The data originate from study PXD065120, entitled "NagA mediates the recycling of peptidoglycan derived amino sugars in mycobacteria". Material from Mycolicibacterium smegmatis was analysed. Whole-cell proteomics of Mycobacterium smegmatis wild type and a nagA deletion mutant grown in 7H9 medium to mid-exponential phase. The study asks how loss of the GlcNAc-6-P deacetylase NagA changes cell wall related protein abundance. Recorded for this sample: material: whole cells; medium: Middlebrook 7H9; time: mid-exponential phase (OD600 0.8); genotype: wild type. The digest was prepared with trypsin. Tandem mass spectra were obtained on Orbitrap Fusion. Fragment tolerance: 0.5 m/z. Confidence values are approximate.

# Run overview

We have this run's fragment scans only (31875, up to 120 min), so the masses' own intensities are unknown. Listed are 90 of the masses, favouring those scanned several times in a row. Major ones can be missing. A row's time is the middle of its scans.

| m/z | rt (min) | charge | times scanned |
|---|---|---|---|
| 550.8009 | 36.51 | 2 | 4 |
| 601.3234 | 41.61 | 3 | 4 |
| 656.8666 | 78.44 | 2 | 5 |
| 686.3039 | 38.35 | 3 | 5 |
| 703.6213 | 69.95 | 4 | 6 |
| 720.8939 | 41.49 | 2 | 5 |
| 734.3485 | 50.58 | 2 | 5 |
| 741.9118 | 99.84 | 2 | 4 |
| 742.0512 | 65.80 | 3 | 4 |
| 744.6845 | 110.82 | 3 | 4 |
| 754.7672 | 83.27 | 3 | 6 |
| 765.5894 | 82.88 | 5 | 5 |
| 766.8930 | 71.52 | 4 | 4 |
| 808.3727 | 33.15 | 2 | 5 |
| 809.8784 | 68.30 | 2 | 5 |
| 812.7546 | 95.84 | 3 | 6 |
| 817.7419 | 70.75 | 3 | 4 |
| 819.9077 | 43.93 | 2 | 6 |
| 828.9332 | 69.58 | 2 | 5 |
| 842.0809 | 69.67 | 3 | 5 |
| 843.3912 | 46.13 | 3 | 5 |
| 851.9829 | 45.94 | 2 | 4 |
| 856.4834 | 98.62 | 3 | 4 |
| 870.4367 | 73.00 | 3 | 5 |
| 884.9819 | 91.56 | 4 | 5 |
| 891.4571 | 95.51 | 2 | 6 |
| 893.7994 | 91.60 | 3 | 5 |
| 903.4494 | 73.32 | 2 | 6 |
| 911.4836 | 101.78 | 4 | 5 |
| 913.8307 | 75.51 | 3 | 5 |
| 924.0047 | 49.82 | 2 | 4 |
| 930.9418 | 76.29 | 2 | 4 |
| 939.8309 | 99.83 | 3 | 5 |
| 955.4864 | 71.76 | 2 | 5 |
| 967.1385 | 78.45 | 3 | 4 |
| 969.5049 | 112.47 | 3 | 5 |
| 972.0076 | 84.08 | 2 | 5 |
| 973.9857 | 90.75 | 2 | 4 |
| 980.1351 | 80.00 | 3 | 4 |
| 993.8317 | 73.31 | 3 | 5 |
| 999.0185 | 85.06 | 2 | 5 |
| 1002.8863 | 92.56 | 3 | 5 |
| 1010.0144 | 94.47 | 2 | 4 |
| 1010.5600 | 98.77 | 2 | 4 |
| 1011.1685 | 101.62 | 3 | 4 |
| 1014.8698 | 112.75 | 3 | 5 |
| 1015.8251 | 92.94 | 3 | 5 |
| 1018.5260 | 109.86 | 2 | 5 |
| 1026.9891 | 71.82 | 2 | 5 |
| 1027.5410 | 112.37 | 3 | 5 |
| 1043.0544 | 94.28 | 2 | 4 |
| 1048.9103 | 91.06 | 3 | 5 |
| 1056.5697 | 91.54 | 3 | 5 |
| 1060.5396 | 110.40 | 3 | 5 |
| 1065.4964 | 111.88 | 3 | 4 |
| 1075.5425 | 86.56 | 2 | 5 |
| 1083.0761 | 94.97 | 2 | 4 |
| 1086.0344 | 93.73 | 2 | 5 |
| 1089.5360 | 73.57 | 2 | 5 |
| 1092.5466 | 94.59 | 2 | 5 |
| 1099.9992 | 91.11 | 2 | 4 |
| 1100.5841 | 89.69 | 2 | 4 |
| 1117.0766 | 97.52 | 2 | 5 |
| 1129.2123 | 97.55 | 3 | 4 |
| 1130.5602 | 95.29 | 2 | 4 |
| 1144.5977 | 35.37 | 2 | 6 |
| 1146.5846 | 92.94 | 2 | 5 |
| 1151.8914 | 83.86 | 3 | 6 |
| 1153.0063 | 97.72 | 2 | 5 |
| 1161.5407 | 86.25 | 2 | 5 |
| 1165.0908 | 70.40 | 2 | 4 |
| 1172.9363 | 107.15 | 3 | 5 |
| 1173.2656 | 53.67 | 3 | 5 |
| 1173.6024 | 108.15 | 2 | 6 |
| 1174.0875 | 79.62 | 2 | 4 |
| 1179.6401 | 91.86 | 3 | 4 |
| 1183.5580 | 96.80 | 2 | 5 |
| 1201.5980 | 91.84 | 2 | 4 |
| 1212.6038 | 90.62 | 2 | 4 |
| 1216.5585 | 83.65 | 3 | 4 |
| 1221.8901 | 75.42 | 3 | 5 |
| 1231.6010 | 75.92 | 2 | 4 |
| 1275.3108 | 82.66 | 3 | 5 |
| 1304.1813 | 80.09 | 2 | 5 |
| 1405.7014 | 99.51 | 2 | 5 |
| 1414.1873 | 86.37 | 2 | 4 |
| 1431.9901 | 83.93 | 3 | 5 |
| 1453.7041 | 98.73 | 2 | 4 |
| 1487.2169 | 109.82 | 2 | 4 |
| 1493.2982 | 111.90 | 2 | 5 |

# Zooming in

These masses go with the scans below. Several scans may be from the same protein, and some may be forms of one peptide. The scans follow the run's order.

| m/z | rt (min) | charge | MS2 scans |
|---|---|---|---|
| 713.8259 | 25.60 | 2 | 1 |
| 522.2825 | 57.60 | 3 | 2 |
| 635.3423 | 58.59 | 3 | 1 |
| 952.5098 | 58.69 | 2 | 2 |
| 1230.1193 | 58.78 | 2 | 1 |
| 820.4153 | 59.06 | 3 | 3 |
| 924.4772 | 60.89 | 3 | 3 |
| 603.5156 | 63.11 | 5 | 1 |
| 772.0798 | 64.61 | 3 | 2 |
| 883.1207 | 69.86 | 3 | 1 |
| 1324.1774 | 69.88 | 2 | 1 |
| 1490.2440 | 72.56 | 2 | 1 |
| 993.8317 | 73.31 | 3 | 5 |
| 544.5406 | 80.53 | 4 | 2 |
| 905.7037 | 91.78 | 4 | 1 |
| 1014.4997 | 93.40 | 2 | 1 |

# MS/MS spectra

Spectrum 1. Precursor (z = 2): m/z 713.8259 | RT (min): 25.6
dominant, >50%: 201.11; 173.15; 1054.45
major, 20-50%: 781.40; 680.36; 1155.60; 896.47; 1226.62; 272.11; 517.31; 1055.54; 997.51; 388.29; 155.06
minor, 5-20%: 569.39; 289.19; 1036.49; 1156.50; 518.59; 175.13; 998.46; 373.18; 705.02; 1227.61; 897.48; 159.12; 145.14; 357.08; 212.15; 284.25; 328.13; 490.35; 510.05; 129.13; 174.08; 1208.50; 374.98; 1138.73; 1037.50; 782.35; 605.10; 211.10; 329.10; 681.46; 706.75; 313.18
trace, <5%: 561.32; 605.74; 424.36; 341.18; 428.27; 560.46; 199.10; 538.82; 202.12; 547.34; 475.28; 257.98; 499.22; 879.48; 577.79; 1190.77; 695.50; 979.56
Fragment annotation:
  175.13 y1
  289.19 y2
  388.29 y3
  517.31 y4
  680.36 y5
  781.40 y6
  896.47 y7
  997.51 y8
  1054.45 y9
  1155.60 y10
  1226.62 y11
  201.11 b2
  272.11 b3
  373.18 b4
  879.48 y7-17
  979.56 y8-18
  1036.49 y9-18
  569.39 y10-18^2+
  1208.50 y11-18
  173.15 a2
  705.02 parent-18^2+
  681.46 y5 isotope
  782.35 y6 isotope
  897.48 y7 isotope
  998.46 y8 isotope
  1055.54 y9 isotope
  1156.50 y10 isotope
  1227.61 y11 isotope
First choice: AEATGTDTYEVNR - 99%
Source protein: FeS assembly protein SufD (MSMEI_3044, I7FLB0)

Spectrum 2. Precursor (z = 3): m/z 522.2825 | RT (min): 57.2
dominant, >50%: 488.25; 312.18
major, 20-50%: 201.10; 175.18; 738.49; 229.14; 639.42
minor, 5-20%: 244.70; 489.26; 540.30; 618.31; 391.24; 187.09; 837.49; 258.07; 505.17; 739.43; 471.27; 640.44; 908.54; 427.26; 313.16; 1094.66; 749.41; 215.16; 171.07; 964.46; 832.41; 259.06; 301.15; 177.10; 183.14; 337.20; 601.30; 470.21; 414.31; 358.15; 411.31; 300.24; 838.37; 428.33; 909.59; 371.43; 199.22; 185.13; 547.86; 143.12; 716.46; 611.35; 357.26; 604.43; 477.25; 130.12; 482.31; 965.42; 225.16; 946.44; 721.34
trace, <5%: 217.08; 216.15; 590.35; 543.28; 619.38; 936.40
Fragment annotation:
  175.18 y1
  312.18 y2
  427.26 y3
  540.30 y4
  639.42 y5
  738.49 y6
  837.49 y7
  908.54 y8
  1094.66 y10
  547.86 y10^2+
  604.43 y11^2+
  229.14 b2
  358.15 b3
  471.27 b4
  414.31 b8^2+
  618.31 b12-18^2+
  201.10 a2
  640.44 y5 isotope
  739.43 y6 isotope
  838.37 y7 isotope
  909.59 y8 isotope
First choice: VEELGEAVVVIDHR - 99%
Source protein: FeS assembly protein SufD (MSMEI_3044, I7FLB0)

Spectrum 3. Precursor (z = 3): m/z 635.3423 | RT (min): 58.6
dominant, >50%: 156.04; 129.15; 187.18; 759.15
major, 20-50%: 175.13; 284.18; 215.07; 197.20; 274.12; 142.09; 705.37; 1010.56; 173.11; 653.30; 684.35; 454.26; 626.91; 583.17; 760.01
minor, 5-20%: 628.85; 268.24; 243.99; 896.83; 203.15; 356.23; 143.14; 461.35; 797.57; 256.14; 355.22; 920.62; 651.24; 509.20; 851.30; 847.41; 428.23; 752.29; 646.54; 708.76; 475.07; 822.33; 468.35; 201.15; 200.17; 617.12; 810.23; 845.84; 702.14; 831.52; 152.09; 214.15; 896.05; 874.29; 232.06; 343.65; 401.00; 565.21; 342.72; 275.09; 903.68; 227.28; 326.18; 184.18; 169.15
Fragment annotation:
  156.04 y1
  284.18 y2
  454.26 y4
  583.17 y5
  684.35 y6
  342.72 y6^2+
  797.57 y7
  653.30 y11^2+
  896.05 y16^2+
  215.07 b2
  197.20 b2-18
  847.41 b8-18
  187.18 a2
First choice: LTAAIEHELELTEGIKH - 99%
Source protein: FeS assembly protein SufD (MSMEI_3044, I7FLB0)

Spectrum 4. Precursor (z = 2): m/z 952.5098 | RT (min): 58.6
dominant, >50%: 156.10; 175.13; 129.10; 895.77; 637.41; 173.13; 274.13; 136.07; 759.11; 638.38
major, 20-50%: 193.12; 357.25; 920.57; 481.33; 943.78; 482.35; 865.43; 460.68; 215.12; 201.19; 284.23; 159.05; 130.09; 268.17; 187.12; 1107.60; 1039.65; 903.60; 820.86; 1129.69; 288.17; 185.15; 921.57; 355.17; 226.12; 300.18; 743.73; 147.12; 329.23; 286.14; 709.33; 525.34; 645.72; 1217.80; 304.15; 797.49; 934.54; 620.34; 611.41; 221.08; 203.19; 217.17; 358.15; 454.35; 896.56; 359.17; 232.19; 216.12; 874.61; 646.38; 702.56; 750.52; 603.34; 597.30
The same neutral mass as scan 3, in a different charge state and at about the same time. Recurring here: that scan's b2, y1, y2, y4 and y7.
Fragment annotation:
  156.10 y1
  284.23 y2
  454.35 y4
  797.49 y7
  1039.65 y9
  215.12 b2
  286.14 b3
  357.25 b4
  865.43 b8
  1107.60 b10
  268.17 b3-18
  187.12 a2
  329.23 a4
  943.78 parent-18^2+
First choice: LTAAIEHELELTEGIKH - 99%
Source protein: FeS assembly protein SufD (MSMEI_3044, I7FLB0)

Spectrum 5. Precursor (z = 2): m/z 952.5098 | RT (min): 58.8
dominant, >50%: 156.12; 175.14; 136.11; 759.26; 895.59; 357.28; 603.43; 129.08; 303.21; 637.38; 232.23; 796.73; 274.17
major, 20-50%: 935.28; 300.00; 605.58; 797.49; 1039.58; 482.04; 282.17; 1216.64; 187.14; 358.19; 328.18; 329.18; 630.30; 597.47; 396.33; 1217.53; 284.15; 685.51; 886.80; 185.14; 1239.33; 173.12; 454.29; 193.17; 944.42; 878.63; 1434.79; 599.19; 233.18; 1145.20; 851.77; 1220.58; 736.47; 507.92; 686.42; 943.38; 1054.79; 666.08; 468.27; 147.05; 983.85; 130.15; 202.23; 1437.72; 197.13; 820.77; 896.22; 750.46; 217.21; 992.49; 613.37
The same precursor as scan 4 and at about the same time. Recurring here: that scan's b4, y1, y2, y4 and y9.
Fragment annotation:
  156.12 y1
  284.15 y2
  454.29 y4
  1039.58 y9
  1434.79 y12
  896.22 y16^2+
  357.28 b4
  599.19 b6
  736.47 b7
  1220.58 b11
  197.13 b2-18
  187.14 a2
  943.38 parent-18^2+
First choice: LTAAIEHELELTEGIKH - 99%
Source protein: FeS assembly protein SufD (MSMEI_3044, I7FLB0)

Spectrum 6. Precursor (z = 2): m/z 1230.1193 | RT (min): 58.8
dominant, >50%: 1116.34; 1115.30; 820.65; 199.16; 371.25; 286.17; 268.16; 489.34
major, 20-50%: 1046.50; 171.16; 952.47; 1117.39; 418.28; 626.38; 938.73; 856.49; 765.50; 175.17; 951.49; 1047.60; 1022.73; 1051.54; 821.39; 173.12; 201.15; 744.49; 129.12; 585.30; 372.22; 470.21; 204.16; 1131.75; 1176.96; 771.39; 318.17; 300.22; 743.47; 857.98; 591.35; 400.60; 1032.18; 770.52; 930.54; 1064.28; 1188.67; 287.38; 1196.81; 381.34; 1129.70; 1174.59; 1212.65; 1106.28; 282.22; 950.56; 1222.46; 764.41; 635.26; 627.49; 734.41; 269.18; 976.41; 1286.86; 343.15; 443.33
Fragment annotation:
  204.16 y2
  418.28 y4
  489.34 y5
  626.38 y6
  951.49 y9
  199.16 b2
  286.17 b3
  470.21 b5
  585.30 b6
  771.39 b7
  129.12 y1-18
  300.22 y3-17
  268.16 b3-18
  381.34 b4-18
  171.16 a2
  371.25 a4
  743.47 a7
  627.49 y6 isotope
First choice: VVSIADWADDTVHVSTHHATLGK - 99%
Source protein: FeS assembly protein SufD (MSMEI_3044, I7FLB0)

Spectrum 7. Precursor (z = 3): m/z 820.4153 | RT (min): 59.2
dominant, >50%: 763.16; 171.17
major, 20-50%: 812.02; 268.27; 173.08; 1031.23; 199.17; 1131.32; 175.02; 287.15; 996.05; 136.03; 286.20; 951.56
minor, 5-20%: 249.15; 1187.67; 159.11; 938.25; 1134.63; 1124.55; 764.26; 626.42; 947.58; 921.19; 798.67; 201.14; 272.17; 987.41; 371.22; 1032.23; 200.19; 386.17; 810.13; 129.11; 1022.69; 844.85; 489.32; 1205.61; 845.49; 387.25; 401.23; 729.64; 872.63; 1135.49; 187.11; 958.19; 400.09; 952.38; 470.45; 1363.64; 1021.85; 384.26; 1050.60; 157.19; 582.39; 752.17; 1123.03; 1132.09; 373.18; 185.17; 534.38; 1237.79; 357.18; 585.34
Same neutral mass as scan 6, at another charge and at about the same time. The peaks in common include that scan's b2, b3, b6, y5, y6 and y9.
Fragment annotation:
  489.32 y5
  626.42 y6
  951.56 y9
  1050.60 y10
  1187.67 y11
  752.17 y14^2+
  844.85 y16^2+
  938.25 y17^2+
  1031.23 y19^2+
  1131.32 y21^2+
  199.17 b2
  286.20 b3
  585.34 b6
  798.67 b15^2+
  129.11 y1-18
  187.11 y2-17
  401.23 y4-17
  373.18 y7-18^2+
  268.27 b3-18
  171.17 a2
  159.11 W immonium
  952.38 y9 isotope
First choice: VVSIADWADDTVHVSTHHATLGK - 99%
Source protein: FeS assembly protein SufD (MSMEI_3044, I7FLB0)

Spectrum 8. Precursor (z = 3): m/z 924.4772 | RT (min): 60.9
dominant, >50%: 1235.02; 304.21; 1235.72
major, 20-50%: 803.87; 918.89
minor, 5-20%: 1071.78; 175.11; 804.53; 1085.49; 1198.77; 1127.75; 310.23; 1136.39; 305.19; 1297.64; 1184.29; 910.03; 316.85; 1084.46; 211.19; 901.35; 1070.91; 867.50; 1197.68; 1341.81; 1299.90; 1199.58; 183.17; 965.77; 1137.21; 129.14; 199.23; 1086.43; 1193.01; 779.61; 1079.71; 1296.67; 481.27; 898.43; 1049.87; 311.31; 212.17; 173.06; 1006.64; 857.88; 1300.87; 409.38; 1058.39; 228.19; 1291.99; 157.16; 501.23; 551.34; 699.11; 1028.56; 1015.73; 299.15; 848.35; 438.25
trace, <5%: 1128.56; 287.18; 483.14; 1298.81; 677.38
Fragment annotation:
  175.11 y1
  304.21 y2
  316.85 y5^2+
  481.27 y8^2+
  779.61 y14^2+
  965.77 y17^2+
  1079.71 y19^2+
  1136.39 y20^2+
  867.50 y24^3+
  173.06 b2
  501.23 b6
  1058.39 b11
  1235.02 b24^2+
  157.16 y1-18
  287.18 y2-17
  1341.81 y25-18^2+
  299.15 b4-18
  1197.68 b12-17
  1070.91 b21^2+ or y19-18^2+
  918.89 parent-18^3+
First choice: ATGSALIEVSERPGVTIETVERGDER - 90%
Source protein: FeS assembly protein SufD (MSMEI_3044, I7FLB0)

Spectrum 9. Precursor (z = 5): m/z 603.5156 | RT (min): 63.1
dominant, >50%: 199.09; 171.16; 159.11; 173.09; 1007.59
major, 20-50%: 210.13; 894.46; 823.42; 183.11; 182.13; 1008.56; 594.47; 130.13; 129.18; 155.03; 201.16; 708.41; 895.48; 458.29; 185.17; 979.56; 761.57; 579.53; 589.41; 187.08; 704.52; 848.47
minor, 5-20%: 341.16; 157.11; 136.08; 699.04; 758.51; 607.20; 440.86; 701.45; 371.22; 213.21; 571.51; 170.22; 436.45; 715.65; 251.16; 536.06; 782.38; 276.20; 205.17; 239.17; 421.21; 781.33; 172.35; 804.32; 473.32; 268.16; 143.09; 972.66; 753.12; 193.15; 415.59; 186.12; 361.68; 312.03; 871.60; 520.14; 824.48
Compared with scan 6, this peptide measures about 554.32 Da heavier. Recurring here: that scan's b2. Moved by the same mass: that scan's y2 to 758.51 (y7 here), y4 to 972.66 (y9 here).
Fragment annotation:
  458.29 y4
  701.45 y6
  758.51 y7
  436.45 y8^2+
  972.66 y9
  199.09 b2
  157.11 y1-18
  268.16 b3-18
  171.16 a2
  871.60 y8 or y16^2+
  159.11 W immonium
First choice: VVSIADWADDTVHVSTHHATLGKDAVLR - 90%
Source protein: FeS assembly protein SufD (MSMEI_3044, I7FLB0)

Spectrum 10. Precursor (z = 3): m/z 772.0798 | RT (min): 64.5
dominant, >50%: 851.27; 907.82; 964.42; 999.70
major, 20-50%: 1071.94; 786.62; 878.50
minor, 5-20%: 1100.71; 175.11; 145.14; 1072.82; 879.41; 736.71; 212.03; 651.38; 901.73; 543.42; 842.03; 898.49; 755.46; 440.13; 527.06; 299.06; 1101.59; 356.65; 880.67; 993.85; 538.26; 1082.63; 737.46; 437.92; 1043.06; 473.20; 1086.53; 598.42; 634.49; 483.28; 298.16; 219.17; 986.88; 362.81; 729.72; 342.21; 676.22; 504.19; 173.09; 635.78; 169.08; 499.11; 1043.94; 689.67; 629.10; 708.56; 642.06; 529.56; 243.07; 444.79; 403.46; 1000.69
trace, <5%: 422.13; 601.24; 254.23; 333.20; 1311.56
Against scan 8, this peptide measures about 457.19 Da lighter. Recurring here: that scan's b2 and y1. Shifted by that mass, divided by the ion's charge: scan 8's y17^2+ to 736.71 (y13^2+ here), y19^2+ to 851.27 (y15^2+ here), y20^2+ to 907.82 (y16^2+ here).
Fragment annotation:
  175.11 y1
  504.19 y4
  1100.71 y10
  629.10 y11^2+
  736.71 y13^2+
  786.62 y14^2+
  851.27 y15^2+
  907.82 y16^2+
  964.42 y17^2+
  999.70 y18^2+
  1043.06 y19^2+
  1071.94 y20^2+
  173.09 b2
  1311.56 b13
  1082.63 y10-18
  898.49 y16-18^2+
  212.03 b3-18
  299.06 b4-18
  483.28 b6-18
  145.14 a2
  1101.59 y10 isotope
First choice: ATGSALIEVSERPGVTIETVER - 99%
Source protein: FeS assembly protein SufD (MSMEI_3044, I7FLB0)

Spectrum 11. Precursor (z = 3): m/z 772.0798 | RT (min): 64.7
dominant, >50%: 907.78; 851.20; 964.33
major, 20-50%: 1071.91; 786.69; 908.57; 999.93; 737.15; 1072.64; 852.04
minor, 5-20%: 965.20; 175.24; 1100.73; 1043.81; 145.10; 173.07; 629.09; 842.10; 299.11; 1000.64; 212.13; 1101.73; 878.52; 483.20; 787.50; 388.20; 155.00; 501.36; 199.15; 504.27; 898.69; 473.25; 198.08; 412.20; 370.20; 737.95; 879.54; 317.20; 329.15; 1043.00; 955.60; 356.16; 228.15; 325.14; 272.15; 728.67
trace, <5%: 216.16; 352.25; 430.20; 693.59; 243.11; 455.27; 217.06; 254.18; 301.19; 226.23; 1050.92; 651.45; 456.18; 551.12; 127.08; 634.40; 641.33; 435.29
The same precursor as scan 10 and at about the same time. The peaks in common include that scan's y13^2+, y14^2+, y15^2+, y16^2+, y17^2+, y18^2+, y19^2+ and y20^2+.
Fragment annotation:
  175.24 y1
  504.27 y4
  1100.73 y10
  629.09 y11^2+
  693.59 y12^2+
  737.15 y13^2+
  786.69 y14^2+
  851.20 y15^2+
  907.78 y16^2+
  964.33 y17^2+
  999.93 y18^2+
  1043.00 y19^2+
  1071.91 y20^2+
  173.07 b2
  317.20 b4
  388.20 b5
  501.36 b6
  212.13 b3-18
  299.11 b4-18
  370.20 b5-18
  483.20 b6-18
  145.10 a2
  1101.73 y10 isotope
First choice: ATGSALIEVSERPGVTIETVER - 99%
Source protein: FeS assembly protein SufD (MSMEI_3044, I7FLB0)

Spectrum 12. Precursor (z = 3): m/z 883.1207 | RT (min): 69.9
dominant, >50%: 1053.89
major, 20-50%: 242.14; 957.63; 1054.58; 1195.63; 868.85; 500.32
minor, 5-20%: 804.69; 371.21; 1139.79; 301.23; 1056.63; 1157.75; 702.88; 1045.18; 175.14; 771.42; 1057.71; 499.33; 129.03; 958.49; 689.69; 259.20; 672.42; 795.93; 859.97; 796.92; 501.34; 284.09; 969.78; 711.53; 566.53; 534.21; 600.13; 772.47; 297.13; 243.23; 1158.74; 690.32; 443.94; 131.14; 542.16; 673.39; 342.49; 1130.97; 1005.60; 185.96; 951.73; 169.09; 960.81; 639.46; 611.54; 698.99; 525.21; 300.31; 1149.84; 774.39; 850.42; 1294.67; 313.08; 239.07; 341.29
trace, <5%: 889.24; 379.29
Fragment annotation:
  175.14 y1
  500.32 y4
  672.42 y6
  771.42 y7
  957.63 y8
  1056.63 y9
  1157.75 y10
  1294.67 y11
  804.69 y14^2+
  868.85 y15^2+
  969.78 y17^2+
  1053.89 y19^2+
  702.88 y19^3+
  1139.79 y21^2+
  129.03 b2
  242.14 b3
  542.16 b6
  639.46 b7
  525.21 b6-17
  859.97 y15-17^2+ or y15-18^2+
  501.34 y4 isotope
  673.39 y6 isotope
  772.47 y7 isotope
  958.49 y8 isotope
  1057.71 y9 isotope
  1158.74 y10 isotope
First choice: GALQGDPASDKPDTHTVWVGDVLIR - 99%
Source protein: FeS assembly protein SufD (MSMEI_3044, I7FLB0)

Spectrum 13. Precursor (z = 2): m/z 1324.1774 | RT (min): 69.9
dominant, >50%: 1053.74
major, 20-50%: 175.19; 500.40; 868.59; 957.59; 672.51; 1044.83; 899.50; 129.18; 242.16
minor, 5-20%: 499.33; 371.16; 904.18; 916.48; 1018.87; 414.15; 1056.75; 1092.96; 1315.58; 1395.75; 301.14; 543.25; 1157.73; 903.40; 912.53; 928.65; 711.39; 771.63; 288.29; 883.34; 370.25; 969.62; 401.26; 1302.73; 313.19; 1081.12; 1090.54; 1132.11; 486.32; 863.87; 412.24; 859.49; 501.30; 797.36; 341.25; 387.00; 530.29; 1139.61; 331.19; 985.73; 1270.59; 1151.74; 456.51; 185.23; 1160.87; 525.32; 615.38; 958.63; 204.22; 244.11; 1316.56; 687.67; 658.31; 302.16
Same neutral mass as scan 12, in a different charge state and at about the same time. The peaks in common include scan 12's y6, y7, y8, y9, y10, y15^2+, y17^2+ and y19^2+.
Fragment annotation:
  175.19 y1
  288.29 y2
  401.26 y3
  500.40 y4
  615.38 y5
  672.51 y6
  771.63 y7
  957.59 y8
  1056.75 y9
  1157.73 y10
  1395.75 y12
  868.59 y15^2+
  969.62 y17^2+
  1053.74 y19^2+
  129.18 b2
  242.16 b3
  370.25 b4
  797.36 b9
  912.53 b10
  1044.83 y19-18^2+
  525.32 b6-17
  1315.58 parent-18^2+
  501.30 y4 isotope
  958.63 y8 isotope
First choice: GALQGDPASDKPDTHTVWVGDVLIR - 99%
Source protein: FeS assembly protein SufD (MSMEI_3044, I7FLB0)

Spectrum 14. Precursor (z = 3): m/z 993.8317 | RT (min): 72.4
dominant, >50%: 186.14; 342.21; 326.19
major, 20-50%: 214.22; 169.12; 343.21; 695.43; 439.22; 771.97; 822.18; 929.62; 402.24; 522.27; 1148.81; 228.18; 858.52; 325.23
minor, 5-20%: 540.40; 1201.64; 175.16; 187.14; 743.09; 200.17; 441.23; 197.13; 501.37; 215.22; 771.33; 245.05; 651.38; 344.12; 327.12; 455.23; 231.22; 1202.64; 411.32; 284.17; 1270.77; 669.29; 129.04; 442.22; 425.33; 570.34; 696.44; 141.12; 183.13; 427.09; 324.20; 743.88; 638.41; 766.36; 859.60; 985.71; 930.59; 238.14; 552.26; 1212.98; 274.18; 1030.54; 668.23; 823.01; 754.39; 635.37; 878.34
Fragment annotation:
  175.16 y1
  274.18 y2
  402.24 y3
  501.37 y4
  638.41 y5
  695.43 y6
  858.52 y7
  929.62 y8
  1030.54 y9
  1201.64 y11
  743.09 y14^2+
  771.33 y15^2+
  822.18 y16^2+
  878.34 y17^2+
  985.71 y19^2+
  1212.98 y23^2+
  214.22 b2
  342.21 b3
  441.23 b4
  197.13 b2-17
  324.20 b3-18
  325.23 b3-17
  668.23 b6-17
  186.14 a2
  754.39 a7
  696.44 y6 isotope
  859.60 y7 isotope
  930.59 y8 isotope
  1202.64 y11 isotope
First choice: NVQVDEPVEITITGPGEGNTAYGHVQVR - 98%
Source protein: FeS assembly protein SufD (MSMEI_3044, I7FLB0)

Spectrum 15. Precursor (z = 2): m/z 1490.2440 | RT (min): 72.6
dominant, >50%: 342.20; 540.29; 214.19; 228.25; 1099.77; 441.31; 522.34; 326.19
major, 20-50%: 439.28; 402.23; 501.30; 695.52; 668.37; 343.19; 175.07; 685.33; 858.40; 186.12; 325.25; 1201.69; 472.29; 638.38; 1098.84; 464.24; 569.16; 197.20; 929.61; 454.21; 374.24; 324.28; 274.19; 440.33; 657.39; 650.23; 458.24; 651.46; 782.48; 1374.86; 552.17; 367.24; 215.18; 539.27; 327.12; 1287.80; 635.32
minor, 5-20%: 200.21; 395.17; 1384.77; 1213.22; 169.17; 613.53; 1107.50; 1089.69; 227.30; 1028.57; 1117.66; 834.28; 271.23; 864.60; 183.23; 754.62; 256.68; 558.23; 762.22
Same neutral mass as scan 14, at another charge and at about the same time. Recurring here: that scan's y2, y3, y4, y5, y6, y7, y8 and y11.
Fragment annotation:
  175.07 y1
  274.19 y2
  402.23 y3
  501.30 y4
  638.38 y5
  695.52 y6
  858.40 y7
  929.61 y8
  1201.69 y11
  1099.77 y21^2+
  214.19 b2
  342.20 b3
  441.31 b4
  685.33 b6
  782.48 b7
  1374.86 y26-18^2+
  197.20 b2-17
  324.28 b3-18
  325.25 b3-17
  539.27 b5-17
  668.37 b6-17
  864.60 b8-17
  186.12 a2
  657.39 a6
First choice: NVQVDEPVEITITGPGEGNTAYGHVQVR - 99%
Source protein: FeS assembly protein SufD (MSMEI_3044, I7FLB0)

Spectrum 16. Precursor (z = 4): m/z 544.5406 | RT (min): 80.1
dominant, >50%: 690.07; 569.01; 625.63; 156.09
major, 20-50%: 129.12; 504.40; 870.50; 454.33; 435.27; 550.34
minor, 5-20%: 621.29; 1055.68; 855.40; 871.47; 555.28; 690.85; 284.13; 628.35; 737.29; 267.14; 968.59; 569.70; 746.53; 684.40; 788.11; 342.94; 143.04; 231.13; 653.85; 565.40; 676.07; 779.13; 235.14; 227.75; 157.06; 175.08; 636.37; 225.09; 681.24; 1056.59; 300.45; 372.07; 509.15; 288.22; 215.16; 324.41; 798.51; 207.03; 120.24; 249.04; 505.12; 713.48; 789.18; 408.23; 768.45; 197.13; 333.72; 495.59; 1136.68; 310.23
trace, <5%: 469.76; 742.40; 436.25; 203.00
Compared with scan 3, the neutral mass is about 271.13 Da heavier. The peaks in common include that scan's y1, y2, y4, y6 and y6^2+.
Fragment annotation:
  156.09 y1
  284.13 y2
  454.33 y4
  227.75 y4^2+
  684.40 y6
  342.94 y6^2+
  628.35 b6
  870.50 b8
  504.40 b9^2+
  1136.68 b10
  569.01 b10^2+
  625.63 b11^2+
  690.07 b12^2+
  746.53 b13^2+
  267.14 y2-17
  565.40 y5-18
  788.11 b14-18^2+
  713.48 a7
  871.47 b8 isotope
First choice: DRLTAAIEHELELTEGIKH - 99%
Source protein: FeS assembly protein SufD (MSMEI_3044, I7FLB0)

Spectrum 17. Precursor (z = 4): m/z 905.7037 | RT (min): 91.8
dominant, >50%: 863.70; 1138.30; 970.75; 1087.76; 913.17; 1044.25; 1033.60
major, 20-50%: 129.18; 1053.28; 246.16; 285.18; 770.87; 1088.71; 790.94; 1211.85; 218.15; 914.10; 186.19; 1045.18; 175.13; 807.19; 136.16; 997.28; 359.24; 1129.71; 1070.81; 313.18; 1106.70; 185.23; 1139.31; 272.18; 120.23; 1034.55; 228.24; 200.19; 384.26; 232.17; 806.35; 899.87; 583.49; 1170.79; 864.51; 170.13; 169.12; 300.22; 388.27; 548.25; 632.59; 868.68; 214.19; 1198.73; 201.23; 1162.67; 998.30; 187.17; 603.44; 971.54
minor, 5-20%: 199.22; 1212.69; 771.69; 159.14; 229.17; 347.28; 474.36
Fragment annotation:
  175.13 y1
  474.36 y3
  603.44 y4
  583.49 y9^2+
  770.87 y12^2+
  806.35 y13^2+
  863.70 y14^2+
  913.17 y15^2+
  970.75 y16^2+
  1044.25 y17^2+
  1087.76 y18^2+
  1138.30 y19^2+
  1211.85 y20^2+
  232.17 b3
  1198.73 b12
  313.18 b4-18
  120.23 F immonium
  159.14 W immonium
First choice: SGSVLNLNKGEVFTSFDVNAFEVPHGRDEIWR - 99%
Source protein: FeS assembly protein SufD (MSMEI_3044, I7FLB0)

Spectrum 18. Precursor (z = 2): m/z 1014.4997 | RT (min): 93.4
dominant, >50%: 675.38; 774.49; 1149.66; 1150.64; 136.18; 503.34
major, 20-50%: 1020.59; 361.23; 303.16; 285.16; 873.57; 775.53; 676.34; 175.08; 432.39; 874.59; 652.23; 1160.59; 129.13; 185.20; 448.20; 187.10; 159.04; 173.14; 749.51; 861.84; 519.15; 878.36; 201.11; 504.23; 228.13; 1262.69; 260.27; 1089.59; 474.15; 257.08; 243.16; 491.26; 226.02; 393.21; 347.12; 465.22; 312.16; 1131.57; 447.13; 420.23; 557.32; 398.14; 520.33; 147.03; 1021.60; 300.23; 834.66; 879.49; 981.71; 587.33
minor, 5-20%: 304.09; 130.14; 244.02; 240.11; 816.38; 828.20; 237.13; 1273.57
Fragment annotation:
  147.03 y1
  260.27 y2
  361.23 y3
  432.39 y4
  503.34 y5
  675.38 y7
  774.49 y8
  873.57 y9
  1020.59 y10
  1149.66 y11
  1262.69 y12
  303.16 b4
  652.23 b7
  129.13 y1-18
  243.16 y2-17
  285.16 b4-18
  448.20 b5-18
  519.15 b6-18
  136.18 Y immonium
  676.34 y7 isotope
  775.53 y8 isotope
  1021.60 y10 isotope
First choice: GSGTYADNIEFVVGDAATLK - 99%
Source protein: FeS assembly protein SufD (MSMEI_3044, I7FLB0)

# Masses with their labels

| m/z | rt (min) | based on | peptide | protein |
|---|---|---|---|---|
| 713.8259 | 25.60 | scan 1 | AEATGTDTYEVNR | FeS assembly protein SufD (I7FLB0) |
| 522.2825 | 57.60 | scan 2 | VEELGEAVVVIDHR | FeS assembly protein SufD (I7FLB0) |
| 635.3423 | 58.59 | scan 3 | LTAAIEHELELTEGIKH | FeS assembly protein SufD (I7FLB0) |
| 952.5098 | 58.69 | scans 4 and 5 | LTAAIEHELELTEGIKH | FeS assembly protein SufD (I7FLB0) |
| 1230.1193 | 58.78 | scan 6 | VVSIADWADDTVHVSTHHATLGK | FeS assembly protein SufD (I7FLB0) |
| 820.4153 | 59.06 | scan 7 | VVSIADWADDTVHVSTHHATLGK | FeS assembly protein SufD (I7FLB0) |
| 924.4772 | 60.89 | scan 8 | ATGSALIEVSERPGVTIETVERGDER | FeS assembly protein SufD (I7FLB0) |
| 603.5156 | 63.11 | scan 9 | VVSIADWADDTVHVSTHHATLGKDAVLR | FeS assembly protein SufD (I7FLB0) |
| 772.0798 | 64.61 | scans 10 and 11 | ATGSALIEVSERPGVTIETVER | FeS assembly protein SufD (I7FLB0) |
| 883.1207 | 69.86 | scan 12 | GALQGDPASDKPDTHTVWVGDVLIR | FeS assembly protein SufD (I7FLB0) |
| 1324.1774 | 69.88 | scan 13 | GALQGDPASDKPDTHTVWVGDVLIR | FeS assembly protein SufD (I7FLB0) |
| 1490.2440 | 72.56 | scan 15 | NVQVDEPVEITITGPGEGNTAYGHVQVR | FeS assembly protein SufD (I7FLB0) |
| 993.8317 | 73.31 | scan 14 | NVQVDEPVEITITGPGEGNTAYGHVQVR | FeS assembly protein SufD (I7FLB0) |
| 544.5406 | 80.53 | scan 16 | DRLTAAIEHELELTEGIKH | FeS assembly protein SufD (I7FLB0) |
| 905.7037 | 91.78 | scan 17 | SGSVLNLNKGEVFTSFDVNAFEVPHGRDEIWR | FeS assembly protein SufD (I7FLB0) |
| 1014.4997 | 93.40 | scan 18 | GSGTYADNIEFVVGDAATLK | FeS assembly protein SufD (I7FLB0) |

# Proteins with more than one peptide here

- Scans 1, 2, 3, 4, 5, 6, 7, 8, 9, 10, 11, 12, 13, 14, 15, 16, 17 and 18: 12 peptides of FeS assembly protein SufD (MSMEI_3044, I7FLB0). These scans cover residues 15-46, 67-92, 122-211, 272-309 and 385-403 of its 403 residues.